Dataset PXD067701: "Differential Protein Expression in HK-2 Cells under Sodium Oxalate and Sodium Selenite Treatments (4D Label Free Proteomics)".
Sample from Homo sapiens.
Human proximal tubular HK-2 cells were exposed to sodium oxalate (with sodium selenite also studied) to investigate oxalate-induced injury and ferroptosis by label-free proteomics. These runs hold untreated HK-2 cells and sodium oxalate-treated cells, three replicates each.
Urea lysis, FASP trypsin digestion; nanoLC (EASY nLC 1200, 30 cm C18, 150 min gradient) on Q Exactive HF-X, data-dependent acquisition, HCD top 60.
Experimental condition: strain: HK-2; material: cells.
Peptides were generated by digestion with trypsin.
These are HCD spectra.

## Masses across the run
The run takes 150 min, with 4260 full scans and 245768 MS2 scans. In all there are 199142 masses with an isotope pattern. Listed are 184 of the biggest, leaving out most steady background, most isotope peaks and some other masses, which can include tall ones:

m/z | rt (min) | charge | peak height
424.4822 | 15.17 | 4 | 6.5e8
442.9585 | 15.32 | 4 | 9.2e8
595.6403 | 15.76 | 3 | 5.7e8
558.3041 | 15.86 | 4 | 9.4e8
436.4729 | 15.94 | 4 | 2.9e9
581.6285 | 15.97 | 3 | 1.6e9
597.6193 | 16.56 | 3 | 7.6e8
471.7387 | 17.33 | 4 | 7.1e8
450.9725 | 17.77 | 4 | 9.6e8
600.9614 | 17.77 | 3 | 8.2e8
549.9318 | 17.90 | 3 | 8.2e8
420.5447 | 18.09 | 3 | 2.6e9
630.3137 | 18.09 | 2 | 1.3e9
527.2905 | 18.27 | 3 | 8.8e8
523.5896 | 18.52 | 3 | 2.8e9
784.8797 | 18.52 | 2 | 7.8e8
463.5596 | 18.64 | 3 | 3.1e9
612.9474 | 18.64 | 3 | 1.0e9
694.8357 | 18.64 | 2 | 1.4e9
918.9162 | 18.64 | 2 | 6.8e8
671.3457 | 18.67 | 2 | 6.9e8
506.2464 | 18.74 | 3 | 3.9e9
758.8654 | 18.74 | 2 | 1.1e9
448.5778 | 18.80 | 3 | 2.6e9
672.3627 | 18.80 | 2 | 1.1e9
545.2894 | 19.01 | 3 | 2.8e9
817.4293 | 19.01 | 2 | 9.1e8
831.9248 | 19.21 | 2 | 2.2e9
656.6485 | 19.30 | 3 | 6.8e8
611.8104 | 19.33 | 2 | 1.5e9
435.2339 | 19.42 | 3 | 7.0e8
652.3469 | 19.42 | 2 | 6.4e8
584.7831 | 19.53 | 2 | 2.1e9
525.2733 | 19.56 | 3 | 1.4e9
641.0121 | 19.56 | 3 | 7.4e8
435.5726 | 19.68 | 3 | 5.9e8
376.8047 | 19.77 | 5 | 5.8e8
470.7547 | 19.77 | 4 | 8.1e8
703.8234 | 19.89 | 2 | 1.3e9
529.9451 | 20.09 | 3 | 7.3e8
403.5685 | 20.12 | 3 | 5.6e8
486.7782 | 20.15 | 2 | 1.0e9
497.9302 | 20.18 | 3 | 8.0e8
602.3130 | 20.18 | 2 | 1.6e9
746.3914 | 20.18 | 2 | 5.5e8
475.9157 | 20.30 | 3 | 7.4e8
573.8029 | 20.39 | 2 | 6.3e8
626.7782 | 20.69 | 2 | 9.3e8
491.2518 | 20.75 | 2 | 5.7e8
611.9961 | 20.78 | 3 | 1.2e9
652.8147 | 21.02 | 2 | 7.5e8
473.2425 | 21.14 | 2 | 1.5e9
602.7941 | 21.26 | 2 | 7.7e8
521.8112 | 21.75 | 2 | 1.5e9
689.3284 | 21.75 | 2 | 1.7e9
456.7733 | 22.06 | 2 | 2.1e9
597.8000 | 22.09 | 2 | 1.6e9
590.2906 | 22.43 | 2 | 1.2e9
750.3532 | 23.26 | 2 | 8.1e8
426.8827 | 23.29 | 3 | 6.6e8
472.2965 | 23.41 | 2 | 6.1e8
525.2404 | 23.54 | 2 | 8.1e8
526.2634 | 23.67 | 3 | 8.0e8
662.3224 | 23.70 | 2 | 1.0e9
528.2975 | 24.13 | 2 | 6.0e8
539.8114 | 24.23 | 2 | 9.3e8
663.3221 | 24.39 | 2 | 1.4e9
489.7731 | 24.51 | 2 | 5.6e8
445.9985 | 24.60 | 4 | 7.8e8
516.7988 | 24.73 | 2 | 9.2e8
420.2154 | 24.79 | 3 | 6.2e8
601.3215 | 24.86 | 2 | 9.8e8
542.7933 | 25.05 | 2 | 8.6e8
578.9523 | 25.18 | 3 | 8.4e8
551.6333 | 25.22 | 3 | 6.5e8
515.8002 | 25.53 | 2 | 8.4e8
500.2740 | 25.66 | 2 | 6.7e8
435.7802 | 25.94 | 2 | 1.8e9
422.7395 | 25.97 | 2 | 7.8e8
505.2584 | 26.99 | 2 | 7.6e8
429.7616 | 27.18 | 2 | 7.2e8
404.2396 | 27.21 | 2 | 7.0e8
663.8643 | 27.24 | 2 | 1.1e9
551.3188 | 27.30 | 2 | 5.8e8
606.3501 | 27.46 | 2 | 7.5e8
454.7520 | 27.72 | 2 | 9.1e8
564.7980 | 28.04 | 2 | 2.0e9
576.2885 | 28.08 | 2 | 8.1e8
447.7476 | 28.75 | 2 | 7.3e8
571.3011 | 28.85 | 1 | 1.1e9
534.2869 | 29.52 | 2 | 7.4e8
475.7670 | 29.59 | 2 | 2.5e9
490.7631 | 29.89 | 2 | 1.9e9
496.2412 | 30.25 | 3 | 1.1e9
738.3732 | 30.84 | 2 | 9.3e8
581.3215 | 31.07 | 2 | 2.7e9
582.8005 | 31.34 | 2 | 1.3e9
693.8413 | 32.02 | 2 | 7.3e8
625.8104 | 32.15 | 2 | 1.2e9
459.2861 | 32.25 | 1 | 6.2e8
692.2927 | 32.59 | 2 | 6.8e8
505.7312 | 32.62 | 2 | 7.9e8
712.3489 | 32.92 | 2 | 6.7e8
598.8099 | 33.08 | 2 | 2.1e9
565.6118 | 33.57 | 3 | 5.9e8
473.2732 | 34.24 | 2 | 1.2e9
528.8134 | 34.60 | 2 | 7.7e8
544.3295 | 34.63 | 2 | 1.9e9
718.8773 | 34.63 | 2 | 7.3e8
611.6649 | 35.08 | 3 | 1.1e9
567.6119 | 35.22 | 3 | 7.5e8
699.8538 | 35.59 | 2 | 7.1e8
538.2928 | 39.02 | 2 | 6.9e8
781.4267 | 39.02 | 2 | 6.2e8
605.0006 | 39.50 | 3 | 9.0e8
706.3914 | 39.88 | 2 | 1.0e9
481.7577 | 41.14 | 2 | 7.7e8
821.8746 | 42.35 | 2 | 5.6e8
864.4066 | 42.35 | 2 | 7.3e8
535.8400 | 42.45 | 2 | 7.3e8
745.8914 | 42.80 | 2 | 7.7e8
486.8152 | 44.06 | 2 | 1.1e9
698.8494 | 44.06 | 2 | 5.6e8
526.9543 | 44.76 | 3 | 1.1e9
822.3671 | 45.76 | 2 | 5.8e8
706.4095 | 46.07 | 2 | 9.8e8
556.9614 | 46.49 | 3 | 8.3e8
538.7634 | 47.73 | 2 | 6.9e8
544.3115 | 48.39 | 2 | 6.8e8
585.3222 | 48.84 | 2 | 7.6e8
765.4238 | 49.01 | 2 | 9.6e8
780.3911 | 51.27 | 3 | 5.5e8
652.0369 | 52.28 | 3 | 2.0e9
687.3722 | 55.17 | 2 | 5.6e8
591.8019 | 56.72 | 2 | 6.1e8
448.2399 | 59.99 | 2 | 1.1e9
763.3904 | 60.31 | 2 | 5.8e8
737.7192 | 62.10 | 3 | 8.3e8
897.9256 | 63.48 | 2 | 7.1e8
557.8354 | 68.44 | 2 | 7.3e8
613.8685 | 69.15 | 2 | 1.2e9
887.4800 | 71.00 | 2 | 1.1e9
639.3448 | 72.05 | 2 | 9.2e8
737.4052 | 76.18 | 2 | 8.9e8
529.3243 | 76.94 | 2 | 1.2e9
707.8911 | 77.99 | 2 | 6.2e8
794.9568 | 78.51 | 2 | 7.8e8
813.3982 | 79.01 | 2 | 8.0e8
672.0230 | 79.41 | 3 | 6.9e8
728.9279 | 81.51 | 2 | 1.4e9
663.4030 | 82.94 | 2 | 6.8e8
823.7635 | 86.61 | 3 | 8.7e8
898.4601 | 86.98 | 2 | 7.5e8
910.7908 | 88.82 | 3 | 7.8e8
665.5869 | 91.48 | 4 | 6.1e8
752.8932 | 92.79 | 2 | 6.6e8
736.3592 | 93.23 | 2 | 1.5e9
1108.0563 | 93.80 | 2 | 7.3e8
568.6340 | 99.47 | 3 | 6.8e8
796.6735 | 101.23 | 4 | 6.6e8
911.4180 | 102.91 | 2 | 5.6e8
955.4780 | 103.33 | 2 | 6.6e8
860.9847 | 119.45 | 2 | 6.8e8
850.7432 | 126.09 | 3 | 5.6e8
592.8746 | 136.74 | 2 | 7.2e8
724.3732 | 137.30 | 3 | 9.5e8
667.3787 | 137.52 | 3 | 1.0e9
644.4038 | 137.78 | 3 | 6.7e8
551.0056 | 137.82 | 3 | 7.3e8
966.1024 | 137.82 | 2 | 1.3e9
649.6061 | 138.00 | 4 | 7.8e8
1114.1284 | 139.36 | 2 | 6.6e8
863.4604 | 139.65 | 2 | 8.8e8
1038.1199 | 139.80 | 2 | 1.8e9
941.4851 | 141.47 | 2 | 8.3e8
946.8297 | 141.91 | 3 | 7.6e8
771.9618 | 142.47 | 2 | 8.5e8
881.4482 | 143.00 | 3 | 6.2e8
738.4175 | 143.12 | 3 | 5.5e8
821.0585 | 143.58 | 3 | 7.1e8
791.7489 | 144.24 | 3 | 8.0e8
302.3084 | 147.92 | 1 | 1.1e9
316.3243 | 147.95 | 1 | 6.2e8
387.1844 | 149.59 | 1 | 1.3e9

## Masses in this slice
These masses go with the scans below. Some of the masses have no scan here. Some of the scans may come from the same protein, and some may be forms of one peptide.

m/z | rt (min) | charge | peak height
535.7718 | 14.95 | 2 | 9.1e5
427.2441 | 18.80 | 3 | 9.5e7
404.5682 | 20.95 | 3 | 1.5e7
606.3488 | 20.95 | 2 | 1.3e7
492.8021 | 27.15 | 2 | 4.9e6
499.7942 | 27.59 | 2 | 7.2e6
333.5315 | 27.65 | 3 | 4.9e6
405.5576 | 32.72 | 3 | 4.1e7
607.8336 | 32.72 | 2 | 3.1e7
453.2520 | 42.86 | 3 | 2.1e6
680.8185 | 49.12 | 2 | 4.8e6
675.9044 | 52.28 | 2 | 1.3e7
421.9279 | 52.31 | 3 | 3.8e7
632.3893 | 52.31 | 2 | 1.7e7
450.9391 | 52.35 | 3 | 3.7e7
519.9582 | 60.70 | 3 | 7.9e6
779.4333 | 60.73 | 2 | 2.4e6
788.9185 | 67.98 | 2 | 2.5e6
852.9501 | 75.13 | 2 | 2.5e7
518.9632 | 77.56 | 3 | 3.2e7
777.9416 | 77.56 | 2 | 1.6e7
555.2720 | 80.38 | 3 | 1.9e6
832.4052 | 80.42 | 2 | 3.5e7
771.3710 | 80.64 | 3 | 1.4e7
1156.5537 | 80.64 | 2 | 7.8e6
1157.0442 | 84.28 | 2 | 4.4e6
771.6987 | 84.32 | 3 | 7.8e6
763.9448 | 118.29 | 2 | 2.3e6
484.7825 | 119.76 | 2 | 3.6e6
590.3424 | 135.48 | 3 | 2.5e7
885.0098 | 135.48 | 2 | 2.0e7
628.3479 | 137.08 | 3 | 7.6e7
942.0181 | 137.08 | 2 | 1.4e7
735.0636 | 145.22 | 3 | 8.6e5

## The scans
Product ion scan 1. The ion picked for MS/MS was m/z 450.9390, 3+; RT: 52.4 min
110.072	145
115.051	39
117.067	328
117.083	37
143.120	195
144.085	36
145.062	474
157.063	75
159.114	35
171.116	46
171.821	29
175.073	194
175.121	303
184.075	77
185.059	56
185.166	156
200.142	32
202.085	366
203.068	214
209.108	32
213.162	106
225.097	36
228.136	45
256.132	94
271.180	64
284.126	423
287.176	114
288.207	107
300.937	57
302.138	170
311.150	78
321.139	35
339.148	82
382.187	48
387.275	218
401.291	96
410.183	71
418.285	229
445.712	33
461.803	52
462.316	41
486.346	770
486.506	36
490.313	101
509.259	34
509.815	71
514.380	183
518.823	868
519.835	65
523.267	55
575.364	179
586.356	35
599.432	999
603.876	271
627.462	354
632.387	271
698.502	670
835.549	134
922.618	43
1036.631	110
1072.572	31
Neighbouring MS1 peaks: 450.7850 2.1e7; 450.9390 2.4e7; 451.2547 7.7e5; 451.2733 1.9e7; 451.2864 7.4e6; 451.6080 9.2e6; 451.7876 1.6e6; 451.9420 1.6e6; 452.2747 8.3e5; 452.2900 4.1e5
Leading candidate: SGGLGGSHALLLLR
Confidence: very high, 99%
From: Leucine-rich PPR motif-containing protein, mitochondrial (LRPPRC, P42704)
Annotation:
mz,ion
110.072,imm(H)
115.051,int. GG
117.067,a2
143.120,int. GL-CO
145.062,b2
171.116,int. GL
175.121,y1
184.075,b3-H2O
202.085,b3
228.136,int. GGL
271.180,y2-NH3
288.207,y2
339.148,int. GGSH
401.291,y3
418.285,y7++
461.803,y8++
490.313,y9++
509.815,y10-H2O++
514.380,y4
518.823,y10++
575.364,y11++
603.876,y12++
627.462,y5
632.387,y13++
698.502,y6
1036.631,y10

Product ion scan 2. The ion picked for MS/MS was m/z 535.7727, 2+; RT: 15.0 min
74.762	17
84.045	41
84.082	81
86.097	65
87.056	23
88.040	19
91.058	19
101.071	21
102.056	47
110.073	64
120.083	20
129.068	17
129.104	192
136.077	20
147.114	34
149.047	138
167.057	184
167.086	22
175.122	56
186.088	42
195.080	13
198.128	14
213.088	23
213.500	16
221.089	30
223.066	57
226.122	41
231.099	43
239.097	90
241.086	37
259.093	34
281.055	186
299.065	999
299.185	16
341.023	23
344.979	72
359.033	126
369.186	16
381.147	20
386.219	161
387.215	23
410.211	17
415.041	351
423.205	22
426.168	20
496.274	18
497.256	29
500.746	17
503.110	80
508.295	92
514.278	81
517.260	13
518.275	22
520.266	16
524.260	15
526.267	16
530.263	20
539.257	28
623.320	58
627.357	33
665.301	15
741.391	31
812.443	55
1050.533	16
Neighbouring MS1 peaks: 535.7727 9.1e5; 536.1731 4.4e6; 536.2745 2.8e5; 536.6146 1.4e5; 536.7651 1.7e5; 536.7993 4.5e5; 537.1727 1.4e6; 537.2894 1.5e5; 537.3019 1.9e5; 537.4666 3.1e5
Leading candidate: EEANIQPNR
Confidence: very high, 99%
From: Leucine-rich PPR motif-containing protein, mitochondrial (LRPPRC, P42704)
Annotation:
mz,ion
84.045,imm(E-H2O)
86.097,imm(L/I)
87.056,imm(N)
101.071,imm(Q)
102.056,a1
175.122,y1
231.099,a2
241.086,b2-H2O
259.093,b2
369.186,y3-NH3
386.219,y3
426.168,b4-H2O
497.256,y4-NH3
514.278,y4
539.257,b5-H2O
627.357,y5
741.391,y6
812.443,y7

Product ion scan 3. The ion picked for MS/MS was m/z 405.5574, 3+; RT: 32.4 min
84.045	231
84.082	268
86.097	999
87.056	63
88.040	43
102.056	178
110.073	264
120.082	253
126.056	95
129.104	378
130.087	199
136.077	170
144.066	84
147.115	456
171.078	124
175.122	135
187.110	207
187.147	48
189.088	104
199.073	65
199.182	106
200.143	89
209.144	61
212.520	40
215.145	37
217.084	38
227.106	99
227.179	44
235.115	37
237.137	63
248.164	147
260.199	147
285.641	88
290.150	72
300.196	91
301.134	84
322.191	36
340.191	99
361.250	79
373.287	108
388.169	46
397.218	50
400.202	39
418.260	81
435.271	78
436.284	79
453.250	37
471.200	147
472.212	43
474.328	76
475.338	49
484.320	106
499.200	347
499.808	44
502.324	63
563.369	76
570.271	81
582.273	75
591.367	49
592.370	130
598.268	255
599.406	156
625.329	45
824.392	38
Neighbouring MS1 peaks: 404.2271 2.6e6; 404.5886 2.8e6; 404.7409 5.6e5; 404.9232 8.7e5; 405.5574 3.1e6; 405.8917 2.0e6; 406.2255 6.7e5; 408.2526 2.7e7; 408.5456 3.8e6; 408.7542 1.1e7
Leading candidate: ESYHVPELIK
Confidence: very high, 99%
From: Leucine-rich PPR motif-containing protein, mitochondrial (LRPPRC, P42704)
Annotation:
mz,ion
84.045,imm(E-H2O)
84.082,imm(K-NH3)
86.097,imm(L/I)
102.056,a1
110.073,imm(H)
129.104,y1-H2O
130.087,y1-NH3
136.077,imm(Y)
147.115,y1
187.147,y3++
189.088,a2
199.073,b2-H2O
199.182,int. LI-CO
209.144,int. HV-CO
217.084,b2
227.106,int. PE
227.179,int. LI
237.137,int. HV
260.199,y2
300.196,y5++
301.134,int. YH
340.191,int. PEL
373.287,y3
388.169,int. SYH
400.202,int. YHV
418.260,y7++
484.320,y4-H2O
499.200,b4-H2O
502.324,y4
598.268,b5-H2O

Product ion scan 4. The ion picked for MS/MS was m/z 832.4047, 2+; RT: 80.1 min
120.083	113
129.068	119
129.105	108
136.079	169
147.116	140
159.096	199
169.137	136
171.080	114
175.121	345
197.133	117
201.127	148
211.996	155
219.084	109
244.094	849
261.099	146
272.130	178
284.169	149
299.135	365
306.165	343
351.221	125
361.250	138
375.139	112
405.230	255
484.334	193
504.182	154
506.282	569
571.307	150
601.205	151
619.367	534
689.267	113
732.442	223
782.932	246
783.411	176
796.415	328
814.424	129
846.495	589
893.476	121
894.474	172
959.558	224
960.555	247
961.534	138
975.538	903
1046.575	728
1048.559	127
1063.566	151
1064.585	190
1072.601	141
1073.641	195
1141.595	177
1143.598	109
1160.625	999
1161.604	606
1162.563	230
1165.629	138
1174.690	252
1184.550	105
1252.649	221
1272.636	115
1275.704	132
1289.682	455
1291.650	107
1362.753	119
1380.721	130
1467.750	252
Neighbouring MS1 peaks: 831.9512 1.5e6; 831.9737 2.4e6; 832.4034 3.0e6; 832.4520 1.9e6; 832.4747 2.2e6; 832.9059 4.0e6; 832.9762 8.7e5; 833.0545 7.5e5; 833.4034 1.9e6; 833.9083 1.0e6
Leading candidate: AGDMENAENILTVMR
Confidence: very high, 99%
From: Leucine-rich PPR motif-containing protein, mitochondrial (LRPPRC, P42704)
Annotation:
mz,ion
129.068,b2
175.121,y1
201.127,int. TV
244.094,b3
306.165,y2
375.139,b4
405.230,y3
504.182,b5
506.282,y4
601.205,b6-NH3
619.367,y5
689.267,b7
732.442,y6
846.495,y7
975.538,y8
1046.575,y9
1143.598,y10-NH3
1160.625,y10
1272.636,y11-NH3
1289.682,y11

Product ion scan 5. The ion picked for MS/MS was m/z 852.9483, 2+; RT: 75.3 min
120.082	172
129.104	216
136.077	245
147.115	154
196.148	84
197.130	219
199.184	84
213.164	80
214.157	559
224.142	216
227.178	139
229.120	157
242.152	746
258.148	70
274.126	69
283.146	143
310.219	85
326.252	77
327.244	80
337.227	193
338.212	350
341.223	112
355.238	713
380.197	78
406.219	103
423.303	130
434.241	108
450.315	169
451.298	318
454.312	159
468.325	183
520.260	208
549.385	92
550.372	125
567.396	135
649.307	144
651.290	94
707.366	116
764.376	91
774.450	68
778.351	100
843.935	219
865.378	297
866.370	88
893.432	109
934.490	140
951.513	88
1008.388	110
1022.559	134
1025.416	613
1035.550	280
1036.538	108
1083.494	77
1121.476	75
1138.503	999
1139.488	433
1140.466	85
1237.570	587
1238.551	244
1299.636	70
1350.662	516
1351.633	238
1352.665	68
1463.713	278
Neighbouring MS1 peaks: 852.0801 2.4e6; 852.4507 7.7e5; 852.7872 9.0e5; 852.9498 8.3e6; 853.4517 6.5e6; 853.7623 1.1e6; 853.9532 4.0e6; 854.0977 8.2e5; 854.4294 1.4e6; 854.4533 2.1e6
Leading candidate: QLILVLC[Carbamidomethyl]SEENMQK
Confidence: very high, 99%
From: Leucine-rich PPR motif-containing protein, mitochondrial (LRPPRC, P42704)
Annotation:
mz,ion
129.104,y1-H2O
147.115,y1
199.184,int. LI-CO
213.164,int. LV
214.157,a2
224.142,b2-H2O
227.178,int. LI
242.152,b2
258.148,y2-NH3
274.126,int. LC[Carbamidomethyl]
327.244,a3
337.227,b3-H2O
338.212,b3-NH3
355.238,b3
406.219,y3
450.315,b4-H2O
451.298,b4-NH3
468.325,b4
520.260,y4
549.385,b5-H2O
550.372,b5-NH3
567.396,b5
649.307,y5
778.351,y6
843.935,precursor-H2O++
865.378,y7
1008.388,y8-NH3
1025.416,y8
1121.476,y9-NH3
1138.503,y9
1237.570,y10
1350.662,y11

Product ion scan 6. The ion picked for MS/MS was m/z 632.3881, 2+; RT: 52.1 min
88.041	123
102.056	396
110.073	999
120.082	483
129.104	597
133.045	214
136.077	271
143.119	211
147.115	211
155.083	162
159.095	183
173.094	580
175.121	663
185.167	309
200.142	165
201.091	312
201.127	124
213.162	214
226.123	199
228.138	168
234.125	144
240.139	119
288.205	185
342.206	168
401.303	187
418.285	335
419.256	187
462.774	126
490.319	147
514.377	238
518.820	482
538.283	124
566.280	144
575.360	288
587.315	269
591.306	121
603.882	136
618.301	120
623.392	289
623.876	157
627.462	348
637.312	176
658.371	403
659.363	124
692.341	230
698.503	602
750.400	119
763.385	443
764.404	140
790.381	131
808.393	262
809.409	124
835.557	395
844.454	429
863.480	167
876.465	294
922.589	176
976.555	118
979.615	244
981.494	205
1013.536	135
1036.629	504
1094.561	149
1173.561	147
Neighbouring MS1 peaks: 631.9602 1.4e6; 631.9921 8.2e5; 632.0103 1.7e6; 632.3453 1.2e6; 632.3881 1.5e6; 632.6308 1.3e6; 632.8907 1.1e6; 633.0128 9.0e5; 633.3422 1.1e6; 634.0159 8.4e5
Relative to scan 1, this peptide measures about 87.03 Da lighter. The peaks in common include scan 1's y5, y6, y7++, y9++, y10, y10++, y11++ and y12++.
Leading candidate: GGLGGSHALLLLR
Confidence: very high, 99%
From: Leucine-rich PPR motif-containing protein, mitochondrial (LRPPRC, P42704)
Annotation:
mz,ion
110.073,imm(H)
175.121,y1
200.142,a3
228.138,b3
288.205,y2
418.285,y7++
490.319,y9++
514.377,y4
518.820,y10++
538.283,a7
566.280,b7
575.360,y11++
603.882,y12++
623.392,precursor-H2O++
623.876,precursor-NH3++
627.462,y5
637.312,b8
698.503,y6
750.400,b9
835.557,y7
863.480,b10
922.589,y8
976.555,b11
979.615,y9
1036.629,y10

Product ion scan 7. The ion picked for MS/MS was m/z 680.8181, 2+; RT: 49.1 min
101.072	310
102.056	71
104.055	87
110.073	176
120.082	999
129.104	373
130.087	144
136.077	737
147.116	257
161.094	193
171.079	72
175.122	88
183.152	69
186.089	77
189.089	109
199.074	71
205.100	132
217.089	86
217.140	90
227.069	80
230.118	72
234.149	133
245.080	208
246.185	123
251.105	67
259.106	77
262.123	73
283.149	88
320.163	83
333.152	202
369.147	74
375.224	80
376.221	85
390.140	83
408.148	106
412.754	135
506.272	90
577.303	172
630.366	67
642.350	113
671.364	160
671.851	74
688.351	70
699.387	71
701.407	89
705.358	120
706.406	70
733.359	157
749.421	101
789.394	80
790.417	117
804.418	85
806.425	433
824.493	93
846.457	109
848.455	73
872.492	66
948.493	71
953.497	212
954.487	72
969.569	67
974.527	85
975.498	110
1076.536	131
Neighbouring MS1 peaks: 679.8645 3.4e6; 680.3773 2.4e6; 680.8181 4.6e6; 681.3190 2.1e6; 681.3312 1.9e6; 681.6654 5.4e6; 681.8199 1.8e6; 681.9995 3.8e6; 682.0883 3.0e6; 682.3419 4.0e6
Leading candidate: EDYFTQAMEVK
Confidence: very high, 99%
From: Leucine-rich PPR motif-containing protein, mitochondrial (LRPPRC, P42704)
Annotation:
mz,ion
101.072,imm(Q)
102.056,a1
104.055,imm(M)
120.082,imm(F)
129.104,y1-H2O
130.087,y1-NH3
136.077,imm(Y)
147.116,y1
217.089,a2
227.069,b2-H2O
245.080,b2
246.185,y2
375.224,y3
390.140,b3-H2O
408.148,b3
506.272,y4
577.303,y5
688.351,y6-NH3
705.358,y6
789.394,y7-NH3
806.425,y7
953.497,y8

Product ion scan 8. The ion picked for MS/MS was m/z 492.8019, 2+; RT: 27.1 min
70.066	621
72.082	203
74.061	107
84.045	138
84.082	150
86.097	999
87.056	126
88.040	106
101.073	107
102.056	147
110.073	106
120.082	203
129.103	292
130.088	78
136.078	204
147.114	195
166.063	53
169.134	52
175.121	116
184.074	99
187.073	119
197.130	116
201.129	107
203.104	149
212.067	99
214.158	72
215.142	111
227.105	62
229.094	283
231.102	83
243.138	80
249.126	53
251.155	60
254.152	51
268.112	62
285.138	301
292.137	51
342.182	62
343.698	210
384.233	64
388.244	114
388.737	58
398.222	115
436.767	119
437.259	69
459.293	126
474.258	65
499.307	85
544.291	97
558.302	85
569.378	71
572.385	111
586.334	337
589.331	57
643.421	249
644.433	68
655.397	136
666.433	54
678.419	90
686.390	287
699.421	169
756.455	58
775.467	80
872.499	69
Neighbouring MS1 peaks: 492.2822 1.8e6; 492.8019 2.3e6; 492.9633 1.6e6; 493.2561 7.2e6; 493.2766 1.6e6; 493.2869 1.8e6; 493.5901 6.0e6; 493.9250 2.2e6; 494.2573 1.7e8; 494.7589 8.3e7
Leading candidate: NNIALAQIK
Confidence: very high, 99%
From: Leucine-rich PPR motif-containing protein, mitochondrial (LRPPRC, P42704)
Annotation:
mz,ion
84.045,imm(Q-NH3)
84.082,imm(K-NH3)
86.097,imm(L/I)
87.056,a1
101.073,imm(Q)
129.103,y1-H2O
130.088,y1-NH3
147.114,y1
212.067,b2-NH3
229.094,b2
342.182,b3
459.293,y4
572.385,y5
643.421,y6

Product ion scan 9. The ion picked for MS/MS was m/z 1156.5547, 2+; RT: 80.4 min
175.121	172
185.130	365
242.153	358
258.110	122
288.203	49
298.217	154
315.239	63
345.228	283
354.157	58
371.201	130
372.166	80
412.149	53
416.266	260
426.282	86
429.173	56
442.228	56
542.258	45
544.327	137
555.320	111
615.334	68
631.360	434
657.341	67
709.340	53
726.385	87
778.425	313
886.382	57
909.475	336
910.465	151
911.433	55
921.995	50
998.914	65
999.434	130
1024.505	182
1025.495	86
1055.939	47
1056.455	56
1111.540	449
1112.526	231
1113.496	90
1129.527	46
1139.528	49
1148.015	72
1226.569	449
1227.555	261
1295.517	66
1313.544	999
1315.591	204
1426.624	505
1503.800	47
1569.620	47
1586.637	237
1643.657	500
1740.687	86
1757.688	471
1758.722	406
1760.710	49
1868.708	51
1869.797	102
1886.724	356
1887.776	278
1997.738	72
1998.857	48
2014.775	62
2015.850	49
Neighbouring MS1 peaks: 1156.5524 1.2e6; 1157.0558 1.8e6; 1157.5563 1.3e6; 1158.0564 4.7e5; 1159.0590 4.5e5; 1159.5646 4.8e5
Leading candidate: AILQENGC[Carbamidomethyl]LSDSDMFSQAGLR
Confidence: very high, 99%
From: Leucine-rich PPR motif-containing protein, mitochondrial (LRPPRC, P42704)
Annotation:
mz,ion
175.121,y1
185.130,b2
242.153,int. AGL
288.203,y2
298.217,b3
345.228,y3
416.266,y4
426.282,b4
544.327,y5
555.320,b5
631.360,y6
726.385,b7
778.425,y7
909.475,y8
999.434,y18-NH3++
1024.505,y9
1111.540,y10
1112.526,y20-NH3++
1226.569,y11
1869.797,y17-NH3

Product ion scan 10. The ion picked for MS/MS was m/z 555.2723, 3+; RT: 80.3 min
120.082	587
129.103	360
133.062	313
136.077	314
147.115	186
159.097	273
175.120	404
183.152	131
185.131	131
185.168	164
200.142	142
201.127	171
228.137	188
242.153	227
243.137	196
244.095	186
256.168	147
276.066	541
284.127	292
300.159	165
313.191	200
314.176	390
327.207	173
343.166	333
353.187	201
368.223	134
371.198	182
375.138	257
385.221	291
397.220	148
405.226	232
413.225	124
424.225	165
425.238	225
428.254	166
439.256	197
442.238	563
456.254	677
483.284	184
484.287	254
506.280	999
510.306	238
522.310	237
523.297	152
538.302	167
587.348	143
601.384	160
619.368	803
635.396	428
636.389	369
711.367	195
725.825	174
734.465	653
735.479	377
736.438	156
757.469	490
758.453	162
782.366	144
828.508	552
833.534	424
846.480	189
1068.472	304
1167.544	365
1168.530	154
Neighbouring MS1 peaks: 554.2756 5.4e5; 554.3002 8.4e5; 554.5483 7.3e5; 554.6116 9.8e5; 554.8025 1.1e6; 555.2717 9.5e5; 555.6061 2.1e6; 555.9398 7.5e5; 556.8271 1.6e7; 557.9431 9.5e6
Same neutral mass as scan 4, at another charge and at about the same time. The peaks in common include scan 4's b3, b4, y1, y3, y4 and y5.
Leading candidate: AGDMENAENILTVMR
Confidence: very high, 99%
From: Leucine-rich PPR motif-containing protein, mitochondrial (LRPPRC, P42704)
Annotation:
mz,ion
175.120,y1
244.095,b3
375.138,b4
405.226,y3
506.280,y4
619.368,y5

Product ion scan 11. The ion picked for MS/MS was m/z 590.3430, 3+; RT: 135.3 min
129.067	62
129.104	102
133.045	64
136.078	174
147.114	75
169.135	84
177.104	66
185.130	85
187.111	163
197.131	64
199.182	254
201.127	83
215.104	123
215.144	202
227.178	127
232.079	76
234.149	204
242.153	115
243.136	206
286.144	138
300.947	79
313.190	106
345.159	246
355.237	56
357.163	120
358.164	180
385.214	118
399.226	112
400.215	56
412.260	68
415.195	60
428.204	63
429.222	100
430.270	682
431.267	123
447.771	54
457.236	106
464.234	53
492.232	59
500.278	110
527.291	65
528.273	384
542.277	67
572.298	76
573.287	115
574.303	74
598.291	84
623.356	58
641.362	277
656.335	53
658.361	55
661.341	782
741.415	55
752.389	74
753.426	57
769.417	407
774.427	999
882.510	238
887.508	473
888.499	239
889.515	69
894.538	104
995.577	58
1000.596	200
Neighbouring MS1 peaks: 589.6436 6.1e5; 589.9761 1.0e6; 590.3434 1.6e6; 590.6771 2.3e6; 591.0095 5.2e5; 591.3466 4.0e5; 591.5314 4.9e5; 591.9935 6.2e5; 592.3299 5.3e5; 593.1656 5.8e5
Leading candidate: LEDVALQILLAC[Carbamidomethyl]PVSK
Confidence: very high, 99%
From: Leucine-rich PPR motif-containing protein, mitochondrial (LRPPRC, P42704)
Annotation:
mz,ion
129.104,y1-H2O
133.045,imm(C(cam))
147.114,y1
169.135,int. PV-CO
185.130,int. AL
187.111,int. VS
197.131,int. PV
199.182,int. IL-CO
215.104,int. DV
215.144,a2
227.178,int. IL
232.079,int. AC[Carbamidomethyl]
234.149,y2
242.153,int. LQ
243.136,b2
286.144,int. DVA
313.190,int. ALQ
355.237,int. LQI
357.163,int. C[Carbamidomethyl]PV
358.164,b3
399.226,int. DVAL
412.260,y4-H2O
428.204,int. AC[Carbamidomethyl]PV
430.270,y4
457.236,b4
500.278,a5
528.273,b5
572.298,y5-H2O
641.362,b6
661.341,y6
752.389,b7-NH3
769.417,b7
774.427,y7
882.510,b8
887.508,y8
995.577,b9
1000.596,y9

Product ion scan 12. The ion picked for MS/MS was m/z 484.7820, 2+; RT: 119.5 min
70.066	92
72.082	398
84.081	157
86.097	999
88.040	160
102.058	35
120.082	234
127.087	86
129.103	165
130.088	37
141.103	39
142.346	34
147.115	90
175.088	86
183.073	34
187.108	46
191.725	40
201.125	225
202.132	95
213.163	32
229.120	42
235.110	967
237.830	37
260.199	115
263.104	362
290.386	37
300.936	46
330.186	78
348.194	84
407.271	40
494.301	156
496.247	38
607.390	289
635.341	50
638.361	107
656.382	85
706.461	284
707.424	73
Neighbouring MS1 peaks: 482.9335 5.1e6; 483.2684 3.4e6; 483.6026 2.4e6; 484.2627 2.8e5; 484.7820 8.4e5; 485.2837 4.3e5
Leading candidate: DFVLSFLK
Confidence: very high, 99%
From: Leucine-rich PPR motif-containing protein, mitochondrial (LRPPRC, P42704)
Annotation:
mz,ion
72.082,imm(V)
84.081,imm(K-NH3)
86.097,imm(L/I)
88.040,a1
120.082,imm(F)
129.103,y1-H2O
130.088,y1-NH3
147.115,y1
201.125,int. LS
213.163,int. VL
235.110,a2
260.199,y2
263.104,b2
330.186,int. LSF-H2O
348.194,int. LSF
407.271,y3
494.301,y4
607.390,y5
706.461,y6

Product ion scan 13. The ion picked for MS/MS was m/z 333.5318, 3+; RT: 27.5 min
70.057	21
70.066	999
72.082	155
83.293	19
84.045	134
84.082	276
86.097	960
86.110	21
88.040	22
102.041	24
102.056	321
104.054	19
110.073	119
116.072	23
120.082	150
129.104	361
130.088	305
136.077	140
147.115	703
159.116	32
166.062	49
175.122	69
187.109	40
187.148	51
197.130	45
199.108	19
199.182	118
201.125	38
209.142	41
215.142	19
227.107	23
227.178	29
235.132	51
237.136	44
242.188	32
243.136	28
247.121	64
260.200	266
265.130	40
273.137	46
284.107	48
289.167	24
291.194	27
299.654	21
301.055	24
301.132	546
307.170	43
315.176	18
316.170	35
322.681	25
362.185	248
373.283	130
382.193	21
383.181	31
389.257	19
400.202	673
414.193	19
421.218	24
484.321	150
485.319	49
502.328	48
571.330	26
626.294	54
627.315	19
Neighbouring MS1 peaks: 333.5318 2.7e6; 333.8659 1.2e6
Relative to scan 3, the neutral mass is about 216.08 Da lighter. The peaks in common include that scan's y1, y2, y3, y3++ and y4.
Leading candidate: YHVPELIK
Confidence: very high, 99%
From: Leucine-rich PPR motif-containing protein, mitochondrial (LRPPRC, P42704)
Annotation:
mz,ion
70.066,imm(P)
72.082,imm(V)
84.045,imm(E-H2O)
84.082,imm(K-NH3)
86.097,imm(L/I)
102.056,imm(E)
110.073,imm(H)
129.104,y1-H2O
130.088,y1-NH3
136.077,imm(Y)
147.115,y1
187.148,y3++
197.130,int. VP
199.108,int. PE-CO
199.182,int. LI-CO
209.142,int. HV-CO
215.142,int. EL-CO
227.107,int. PE
227.178,int. LI
237.136,int. HV
242.188,y2-H2O
243.136,int. EL
260.200,y2
273.137,a2
291.194,y5-H2O++
301.132,b2
373.283,y3
382.193,b3-H2O
400.202,b3
484.321,y4-H2O
502.328,y4
626.294,b5

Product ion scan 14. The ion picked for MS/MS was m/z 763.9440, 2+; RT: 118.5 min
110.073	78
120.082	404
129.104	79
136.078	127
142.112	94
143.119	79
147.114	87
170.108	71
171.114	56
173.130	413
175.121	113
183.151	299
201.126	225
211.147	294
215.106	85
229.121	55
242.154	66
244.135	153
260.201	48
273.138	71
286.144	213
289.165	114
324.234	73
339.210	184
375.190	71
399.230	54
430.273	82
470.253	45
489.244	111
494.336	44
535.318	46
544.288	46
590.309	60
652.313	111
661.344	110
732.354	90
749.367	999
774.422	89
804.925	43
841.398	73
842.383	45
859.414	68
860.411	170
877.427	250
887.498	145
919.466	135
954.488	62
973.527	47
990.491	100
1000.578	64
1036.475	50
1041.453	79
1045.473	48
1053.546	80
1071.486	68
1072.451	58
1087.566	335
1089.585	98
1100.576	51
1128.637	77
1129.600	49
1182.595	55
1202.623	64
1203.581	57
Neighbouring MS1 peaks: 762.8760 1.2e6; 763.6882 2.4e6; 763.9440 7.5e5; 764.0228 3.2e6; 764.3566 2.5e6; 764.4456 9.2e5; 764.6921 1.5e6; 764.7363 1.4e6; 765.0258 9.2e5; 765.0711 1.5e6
Against scan 11, this peptide measures about 242.13 Da lighter. Shared peaks include scan 11's y1, y4, y6, y7, y8 and y9. Moved by the same mass: scan 11's b4 to 215.106 (b2 here), b5 to 286.144 (b3 here), b6 to 399.230 (b4 here).
Leading candidate: DVALQILLAC[Carbamidomethyl]PVSK
Confidence: high, 90%
From: Leucine-rich PPR motif-containing protein, mitochondrial (LRPPRC, P42704)
Annotation:
mz,ion
129.104,y1-H2O
147.114,y1
215.106,b2
286.144,b3
399.230,b4
430.273,y4
590.309,y5
661.344,y6
774.422,y7
887.498,y8
1000.578,y9
1128.637,y10

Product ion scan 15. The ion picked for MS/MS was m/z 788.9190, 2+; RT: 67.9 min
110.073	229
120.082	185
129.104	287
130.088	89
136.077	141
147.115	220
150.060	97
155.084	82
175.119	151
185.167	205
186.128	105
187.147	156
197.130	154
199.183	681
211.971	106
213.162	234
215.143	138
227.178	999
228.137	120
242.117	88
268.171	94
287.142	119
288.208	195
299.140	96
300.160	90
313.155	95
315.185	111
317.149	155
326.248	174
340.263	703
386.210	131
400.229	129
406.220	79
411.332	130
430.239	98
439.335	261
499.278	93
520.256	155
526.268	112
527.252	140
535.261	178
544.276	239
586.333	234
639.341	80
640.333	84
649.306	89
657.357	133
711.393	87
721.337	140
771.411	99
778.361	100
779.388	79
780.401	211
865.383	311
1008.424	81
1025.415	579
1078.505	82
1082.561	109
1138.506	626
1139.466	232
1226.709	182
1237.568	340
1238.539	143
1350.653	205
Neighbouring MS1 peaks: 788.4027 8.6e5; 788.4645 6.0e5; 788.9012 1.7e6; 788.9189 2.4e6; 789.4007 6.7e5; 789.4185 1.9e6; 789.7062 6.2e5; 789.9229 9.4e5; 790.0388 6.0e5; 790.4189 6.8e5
Against scan 5, the neutral mass is about 128.06 Da lighter. Shared peaks include scan 5's y4, y5, y6, y7, y8, y9, y10 and y11. Moved by the same mass: scan 5's b3 to 227.178 (b2 here), b4 to 340.263 (b3 here), b5 to 439.335 (b4 here).
Leading candidate: LILVLC[Carbamidomethyl]SEENMQK
Confidence: very high, 99%
From: Leucine-rich PPR motif-containing protein, mitochondrial (LRPPRC, P42704)
Annotation:
mz,ion
129.104,y1-H2O
130.088,y1-NH3
147.115,y1
185.167,int. LV-CO
199.183,a2
213.162,int. LV
227.178,b2
326.248,int. ILV
340.263,b3
406.220,y3
439.335,b4
520.256,y4
649.306,y5
778.361,y6
780.401,precursor-NH3++
865.383,y7
1025.415,y8
1138.506,y9
1237.568,y10
1350.653,y11

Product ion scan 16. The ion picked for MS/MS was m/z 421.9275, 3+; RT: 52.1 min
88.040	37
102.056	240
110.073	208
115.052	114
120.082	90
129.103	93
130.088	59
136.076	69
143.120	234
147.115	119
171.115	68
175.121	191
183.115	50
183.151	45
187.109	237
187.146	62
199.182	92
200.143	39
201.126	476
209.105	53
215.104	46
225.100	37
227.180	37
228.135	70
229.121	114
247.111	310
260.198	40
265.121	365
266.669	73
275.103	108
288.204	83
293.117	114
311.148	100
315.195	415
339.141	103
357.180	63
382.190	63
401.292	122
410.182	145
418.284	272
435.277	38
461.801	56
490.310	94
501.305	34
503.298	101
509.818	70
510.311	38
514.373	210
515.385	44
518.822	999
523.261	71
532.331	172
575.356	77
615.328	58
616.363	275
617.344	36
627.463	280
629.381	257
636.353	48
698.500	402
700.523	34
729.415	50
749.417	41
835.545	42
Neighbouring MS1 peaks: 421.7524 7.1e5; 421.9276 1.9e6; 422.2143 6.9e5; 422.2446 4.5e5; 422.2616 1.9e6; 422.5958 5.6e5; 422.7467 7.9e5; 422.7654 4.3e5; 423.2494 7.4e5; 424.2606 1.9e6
The same neutral mass as scan 6, at another charge and at about the same time. The peaks in common include that scan's y2, y4, y5, y6, y7++, y9++, y10++ and y11++.
Leading candidate: GGLGGSHALLLLR
Confidence: very high, 99%
From: Leucine-rich PPR motif-containing protein, mitochondrial (LRPPRC, P42704)
Annotation:
mz,ion
110.073,imm(H)
115.052,b2
175.121,y1
200.143,a3
228.135,b3
288.204,y2
401.292,y3
418.284,y7++
435.277,int. HALL
461.801,y8++
490.310,y9++
509.818,y10-H2O++
510.311,y10-NH3++
514.373,y4
518.822,y10++
575.356,y11++
627.463,y5
698.500,y6

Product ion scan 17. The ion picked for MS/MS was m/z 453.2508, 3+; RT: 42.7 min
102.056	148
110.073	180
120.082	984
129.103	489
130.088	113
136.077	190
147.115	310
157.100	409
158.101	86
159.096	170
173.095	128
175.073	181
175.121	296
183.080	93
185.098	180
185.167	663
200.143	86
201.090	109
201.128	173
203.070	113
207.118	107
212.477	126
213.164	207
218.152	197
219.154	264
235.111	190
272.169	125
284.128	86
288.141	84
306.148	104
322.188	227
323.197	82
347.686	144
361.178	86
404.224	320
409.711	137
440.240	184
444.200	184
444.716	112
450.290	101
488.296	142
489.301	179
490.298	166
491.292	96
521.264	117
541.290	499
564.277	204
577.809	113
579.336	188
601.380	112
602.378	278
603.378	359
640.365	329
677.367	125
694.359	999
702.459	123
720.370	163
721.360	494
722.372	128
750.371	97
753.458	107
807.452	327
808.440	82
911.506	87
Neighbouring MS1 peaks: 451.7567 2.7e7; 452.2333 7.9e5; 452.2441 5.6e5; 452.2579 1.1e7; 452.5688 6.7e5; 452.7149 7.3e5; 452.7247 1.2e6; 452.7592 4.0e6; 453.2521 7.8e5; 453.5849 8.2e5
Leading candidate: EAVFSALVTGHAR
Confidence: very high, 99%
From: Leucine-rich PPR motif-containing protein, mitochondrial (LRPPRC, P42704)
Annotation:
mz,ion
102.056,a1
110.073,imm(H)
120.082,imm(F)
173.095,a2
175.121,y1
183.080,b2-H2O
201.090,b2
306.148,int. FSA
404.224,y8-NH3++
440.240,y4
541.290,y5
579.336,y11++
640.365,y6
753.458,y7
807.452,y8-NH3
911.506,y9

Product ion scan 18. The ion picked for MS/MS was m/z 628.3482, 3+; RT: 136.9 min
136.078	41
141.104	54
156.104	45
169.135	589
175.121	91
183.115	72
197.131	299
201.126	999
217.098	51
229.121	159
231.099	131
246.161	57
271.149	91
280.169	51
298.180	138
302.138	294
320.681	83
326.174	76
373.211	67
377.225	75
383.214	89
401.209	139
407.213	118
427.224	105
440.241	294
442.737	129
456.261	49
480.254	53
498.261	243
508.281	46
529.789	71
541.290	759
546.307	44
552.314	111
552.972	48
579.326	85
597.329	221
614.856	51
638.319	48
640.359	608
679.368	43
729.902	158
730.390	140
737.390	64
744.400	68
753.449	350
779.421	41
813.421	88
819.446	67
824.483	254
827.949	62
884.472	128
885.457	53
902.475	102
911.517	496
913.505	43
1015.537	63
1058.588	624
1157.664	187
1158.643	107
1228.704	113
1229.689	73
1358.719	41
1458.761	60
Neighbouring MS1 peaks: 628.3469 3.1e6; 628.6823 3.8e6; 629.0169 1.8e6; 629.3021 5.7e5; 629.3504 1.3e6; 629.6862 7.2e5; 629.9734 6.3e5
Against scan 17, this peptide measures about 525.29 Da heavier. Shared peaks include that scan's y1, y4, y5, y6, y7, y9 and y11++.
Leading candidate: DLPVTEAVFSALVTGHAR
Confidence: very high, 99%
From: Leucine-rich PPR motif-containing protein, mitochondrial (LRPPRC, P42704)
Annotation:
mz,ion
169.135,int. PV-CO
175.121,y1
197.131,int. PV
201.126,a2
229.121,b2
231.099,int. TE
246.161,y2
271.149,y5++
298.180,a3
302.138,int. TEA
320.681,y6++
326.174,b3
377.225,y7++
383.214,y3
401.209,int. VTEA
427.224,int. PVTE
440.241,y4
456.261,y9++
498.261,int. PVTEA
508.281,b5-H2O
529.789,y10++
541.290,y5
579.326,y11++
597.329,int. PVTEAV
614.856,y12++
640.359,y6
679.368,y13++
729.902,y14++
753.449,y7
779.421,y15++
819.446,b16++
824.483,y8
827.949,y16++
911.517,y9
1058.588,y10
1157.664,y11
1228.704,y12
1458.761,y14

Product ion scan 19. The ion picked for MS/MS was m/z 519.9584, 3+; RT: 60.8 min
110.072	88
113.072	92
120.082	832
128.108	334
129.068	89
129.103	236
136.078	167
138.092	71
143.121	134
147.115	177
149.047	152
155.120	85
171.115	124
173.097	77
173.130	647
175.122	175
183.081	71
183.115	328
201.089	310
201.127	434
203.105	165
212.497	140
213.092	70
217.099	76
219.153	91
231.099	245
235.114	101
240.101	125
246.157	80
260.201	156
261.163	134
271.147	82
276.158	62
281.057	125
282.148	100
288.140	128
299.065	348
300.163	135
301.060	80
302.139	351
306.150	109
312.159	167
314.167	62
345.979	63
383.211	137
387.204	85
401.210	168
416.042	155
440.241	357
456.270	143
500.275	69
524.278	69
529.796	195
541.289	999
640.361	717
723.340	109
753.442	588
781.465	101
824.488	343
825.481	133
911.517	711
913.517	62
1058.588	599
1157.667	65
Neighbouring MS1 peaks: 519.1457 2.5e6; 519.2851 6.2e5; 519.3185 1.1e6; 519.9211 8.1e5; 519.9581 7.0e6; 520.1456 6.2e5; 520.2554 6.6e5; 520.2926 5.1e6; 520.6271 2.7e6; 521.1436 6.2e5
Compared with scan 17, the neutral mass is about 200.12 Da heavier. The peaks in common include that scan's y1, y4, y5, y6, y7 and y9. Moved by the same mass: scan 17's b2 to 401.210 (b4 here).
Leading candidate: VTEAVFSALVTGHAR
Confidence: very high, 99%
From: Leucine-rich PPR motif-containing protein, mitochondrial (LRPPRC, P42704)
Annotation:
mz,ion
110.072,imm(H)
120.082,imm(F)
143.121,int. AV-CO
171.115,int. AV
173.130,a2
175.122,y1
183.115,b2-H2O
201.089,int. EA
201.127,b2
203.105,int. TE-CO
231.099,int. TE
246.157,y2
271.147,y5++
302.139,int. TEA
306.150,int. FSA
312.159,b3-H2O
383.211,y3
401.210,b4
440.241,y4
456.270,y9++
500.275,b5
529.796,y10++
541.289,y5
640.361,y6
753.442,y7
824.488,y8
911.517,y9
1058.588,y10
1157.667,y11

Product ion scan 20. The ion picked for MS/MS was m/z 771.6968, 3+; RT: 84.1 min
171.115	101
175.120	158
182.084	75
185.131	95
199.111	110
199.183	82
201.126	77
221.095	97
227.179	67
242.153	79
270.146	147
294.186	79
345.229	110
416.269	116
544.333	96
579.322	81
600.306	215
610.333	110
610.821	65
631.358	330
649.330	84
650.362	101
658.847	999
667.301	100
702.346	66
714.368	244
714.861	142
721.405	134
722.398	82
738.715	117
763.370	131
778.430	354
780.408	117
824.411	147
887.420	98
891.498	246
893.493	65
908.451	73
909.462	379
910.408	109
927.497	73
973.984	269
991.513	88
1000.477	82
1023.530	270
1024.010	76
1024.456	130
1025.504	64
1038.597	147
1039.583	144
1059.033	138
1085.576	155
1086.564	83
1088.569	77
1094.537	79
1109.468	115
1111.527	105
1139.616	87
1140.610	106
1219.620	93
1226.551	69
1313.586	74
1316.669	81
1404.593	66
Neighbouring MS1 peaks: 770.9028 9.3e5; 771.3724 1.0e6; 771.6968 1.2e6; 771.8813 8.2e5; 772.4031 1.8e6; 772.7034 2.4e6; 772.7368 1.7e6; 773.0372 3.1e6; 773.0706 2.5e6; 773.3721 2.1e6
Compared with scan 9, the neutral mass is about 0.97 Da heavier. Recurring here: scan 9's y3, y4, y5, y6, y7, y8, y10 and y11.
Leading candidate: AILQEN[Deamidated]GC[Carbamidomethyl]LSDSDMFSQAGLR
Confidence: high, 95%
From: Leucine-rich PPR motif-containing protein, mitochondrial (LRPPRC, P42704)
Annotation:
mz,ion
175.120,y1
185.131,b2
242.153,int. AGL
345.229,y3
416.269,y4
544.333,y5
631.358,y6
778.430,y7
909.462,y8
1000.477,b9
1111.527,y10
1226.551,y11
1313.586,y12
1404.593,b13

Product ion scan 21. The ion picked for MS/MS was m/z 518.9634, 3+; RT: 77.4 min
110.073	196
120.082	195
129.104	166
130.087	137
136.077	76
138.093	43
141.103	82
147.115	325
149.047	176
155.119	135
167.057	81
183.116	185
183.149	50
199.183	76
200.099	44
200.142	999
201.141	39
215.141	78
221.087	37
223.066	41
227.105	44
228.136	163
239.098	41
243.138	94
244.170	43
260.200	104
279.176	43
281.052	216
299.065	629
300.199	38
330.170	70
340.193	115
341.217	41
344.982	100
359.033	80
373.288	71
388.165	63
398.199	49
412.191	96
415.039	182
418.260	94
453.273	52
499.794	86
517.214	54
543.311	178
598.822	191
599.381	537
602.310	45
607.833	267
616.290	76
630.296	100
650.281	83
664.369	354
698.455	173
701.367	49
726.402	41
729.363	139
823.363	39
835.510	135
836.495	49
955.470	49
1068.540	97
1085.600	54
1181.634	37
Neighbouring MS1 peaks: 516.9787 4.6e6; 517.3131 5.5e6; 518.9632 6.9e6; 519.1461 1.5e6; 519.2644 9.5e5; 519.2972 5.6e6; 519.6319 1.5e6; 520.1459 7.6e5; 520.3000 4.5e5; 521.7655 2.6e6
Compared with scan 3, the neutral mass is about 340.22 Da heavier. The peaks in common include scan 3's y1, y2, y3, y5++ and y7++.
Leading candidate: NLLESYHVPELIK
Confidence: very high, 99%
From: Leucine-rich PPR motif-containing protein, mitochondrial (LRPPRC, P42704)
Annotation:
mz,ion
110.073,imm(H)
129.104,y1-H2O
130.087,y1-NH3
136.077,imm(Y)
147.115,y1
200.142,a2
215.141,int. LE-CO
227.105,int. PE
228.136,b2
243.138,int. LE
260.200,y2
300.199,y5++
330.170,int. LES
340.193,int. PEL
341.217,b3
373.288,y3
388.165,int. SYH
418.260,y7++
453.273,int. PELI
499.794,y8++
517.214,int. ESYH
543.311,y9++
598.822,y10-H2O++
599.381,y5
607.833,y10++
664.369,y11++
698.455,y6
835.510,y7
1085.600,y9

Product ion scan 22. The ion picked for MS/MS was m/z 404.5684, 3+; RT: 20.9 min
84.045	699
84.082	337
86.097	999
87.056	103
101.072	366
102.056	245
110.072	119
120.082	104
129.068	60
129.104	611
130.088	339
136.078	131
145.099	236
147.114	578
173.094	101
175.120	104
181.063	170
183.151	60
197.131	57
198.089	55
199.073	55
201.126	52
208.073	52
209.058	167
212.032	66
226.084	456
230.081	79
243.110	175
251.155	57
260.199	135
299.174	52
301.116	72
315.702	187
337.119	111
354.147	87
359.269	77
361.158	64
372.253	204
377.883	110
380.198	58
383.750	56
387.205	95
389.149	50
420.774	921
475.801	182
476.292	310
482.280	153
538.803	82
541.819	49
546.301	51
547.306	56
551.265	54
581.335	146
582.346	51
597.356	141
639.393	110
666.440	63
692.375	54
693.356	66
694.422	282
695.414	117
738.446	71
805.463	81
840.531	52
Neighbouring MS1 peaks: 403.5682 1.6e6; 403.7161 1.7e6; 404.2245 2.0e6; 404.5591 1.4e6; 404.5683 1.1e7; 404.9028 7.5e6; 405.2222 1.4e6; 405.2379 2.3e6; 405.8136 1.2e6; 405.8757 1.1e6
Leading candidate: ENQPIRDVLK
Confidence: very high, 99%
From: Leucine-rich PPR motif-containing protein, mitochondrial (LRPPRC, P42704)
Annotation:
mz,ion
84.045,imm(E-H2O)
84.082,imm(K-NH3)
86.097,imm(L/I)
87.056,imm(N)
101.072,imm(Q)
102.056,a1
129.104,y1-H2O
130.088,y1-NH3
147.114,y1
226.084,b2-H2O
243.110,int. NQ
260.199,y2
315.702,y5++
354.147,b3-H2O
359.269,y3
420.774,y7++
475.801,y8-H2O++
476.292,y8-NH3++
482.280,int. PIRD
541.819,y9++
840.531,y7

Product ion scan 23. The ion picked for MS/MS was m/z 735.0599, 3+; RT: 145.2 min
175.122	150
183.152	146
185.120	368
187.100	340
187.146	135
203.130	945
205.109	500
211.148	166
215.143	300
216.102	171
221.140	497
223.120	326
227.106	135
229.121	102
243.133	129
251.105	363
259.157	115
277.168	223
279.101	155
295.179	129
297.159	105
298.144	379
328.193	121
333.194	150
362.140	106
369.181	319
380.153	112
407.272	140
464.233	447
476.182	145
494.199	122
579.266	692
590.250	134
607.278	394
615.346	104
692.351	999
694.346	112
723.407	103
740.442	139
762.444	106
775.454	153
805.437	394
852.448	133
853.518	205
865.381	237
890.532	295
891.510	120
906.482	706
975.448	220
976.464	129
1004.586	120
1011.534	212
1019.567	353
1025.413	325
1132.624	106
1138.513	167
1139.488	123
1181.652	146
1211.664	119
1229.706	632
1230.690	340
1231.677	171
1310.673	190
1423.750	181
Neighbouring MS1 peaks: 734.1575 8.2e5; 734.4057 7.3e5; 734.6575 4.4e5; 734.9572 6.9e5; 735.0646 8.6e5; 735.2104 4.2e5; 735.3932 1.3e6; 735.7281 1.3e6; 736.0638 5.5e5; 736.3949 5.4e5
Leading candidate: DVLK[Carbamyl]QLILVLC[Carbamidomethyl]SEENMQK
Confidence: low, 40%
From: Leucine-rich PPR motif-containing protein, mitochondrial (LRPPRC, P42704), if the peptide is right
Annotation:
mz,ion
328.193,b3
723.407,b6-NH3
740.442,b6
853.518,b7
865.381,y7
1025.413,y8
1138.513,y9

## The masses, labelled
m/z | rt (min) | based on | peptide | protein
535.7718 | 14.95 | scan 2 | EEANIQPNR | LRPPRC
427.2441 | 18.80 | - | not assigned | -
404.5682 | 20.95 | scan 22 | ENQPIRDVLK | LRPPRC
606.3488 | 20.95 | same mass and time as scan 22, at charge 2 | ENQPIRDVLK | LRPPRC
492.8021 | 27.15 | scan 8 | NNIALAQIK | LRPPRC
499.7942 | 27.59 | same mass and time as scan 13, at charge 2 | YHVPELIK | LRPPRC
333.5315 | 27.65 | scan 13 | YHVPELIK | LRPPRC
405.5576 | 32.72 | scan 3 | ESYHVPELIK | LRPPRC
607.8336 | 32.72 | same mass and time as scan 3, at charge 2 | ESYHVPELIK | LRPPRC
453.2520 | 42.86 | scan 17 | EAVFSALVTGHAR | LRPPRC
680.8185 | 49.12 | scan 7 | EDYFTQAMEVK | LRPPRC
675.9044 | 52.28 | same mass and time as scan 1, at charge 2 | SGGLGGSHALLLLR | LRPPRC
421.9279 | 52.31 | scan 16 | GGLGGSHALLLLR | LRPPRC
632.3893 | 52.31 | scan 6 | GGLGGSHALLLLR | LRPPRC
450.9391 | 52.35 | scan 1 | SGGLGGSHALLLLR | LRPPRC
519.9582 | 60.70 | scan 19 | VTEAVFSALVTGHAR | LRPPRC
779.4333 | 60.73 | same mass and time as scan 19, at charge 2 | VTEAVFSALVTGHAR | LRPPRC
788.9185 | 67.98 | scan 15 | LILVLC[Carbamidomethyl]SEENMQK | LRPPRC
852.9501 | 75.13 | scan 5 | QLILVLC[Carbamidomethyl]SEENMQK | LRPPRC
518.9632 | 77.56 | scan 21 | NLLESYHVPELIK | LRPPRC
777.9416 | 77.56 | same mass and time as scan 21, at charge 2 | NLLESYHVPELIK | LRPPRC
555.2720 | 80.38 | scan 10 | AGDMENAENILTVMR | LRPPRC
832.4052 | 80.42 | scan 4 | AGDMENAENILTVMR | LRPPRC
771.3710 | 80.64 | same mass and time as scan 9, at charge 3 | AILQENGC[Carbamidomethyl]LSDSDMFSQAGLR | LRPPRC
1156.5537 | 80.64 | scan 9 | AILQENGC[Carbamidomethyl]LSDSDMFSQAGLR | LRPPRC
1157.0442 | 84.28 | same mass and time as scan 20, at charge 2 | AILQEN[Deamidated]GC[Carbamidomethyl]LSDSDMFSQAGLR | LRPPRC
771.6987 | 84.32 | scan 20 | AILQEN[Deamidated]GC[Carbamidomethyl]LSDSDMFSQAGLR | LRPPRC
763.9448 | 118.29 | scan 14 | DVALQILLAC[Carbamidomethyl]PVSK | LRPPRC
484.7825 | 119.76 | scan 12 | DFVLSFLK | LRPPRC
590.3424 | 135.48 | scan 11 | LEDVALQILLAC[Carbamidomethyl]PVSK | LRPPRC
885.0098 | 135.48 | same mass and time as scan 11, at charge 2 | LEDVALQILLAC[Carbamidomethyl]PVSK | LRPPRC
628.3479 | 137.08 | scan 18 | DLPVTEAVFSALVTGHAR | LRPPRC
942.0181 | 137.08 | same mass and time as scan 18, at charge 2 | DLPVTEAVFSALVTGHAR | LRPPRC
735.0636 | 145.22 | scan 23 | DVLK[Carbamyl]QLILVLC[Carbamidomethyl]SEENMQK (only a guess) | LRPPRC, if the peptide is right

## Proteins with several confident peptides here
- Scans 1, 2, 3, 4, 5, 6, 7, 8, 9, 10, 11, 12, 13, 14, 15, 16, 17, 18, 19, 20, 21 and 22: 19 peptides of Leucine-rich PPR motif-containing protein, mitochondrial (LRPPRC, P42704). These scans cover residues 115-128, 189-197, 227-259, 350-365, 493-513, 522-529, 628-640, 674-697, 1080-1090 and 1181-1189 of its 1394 residues. Scan 23 may belong here too.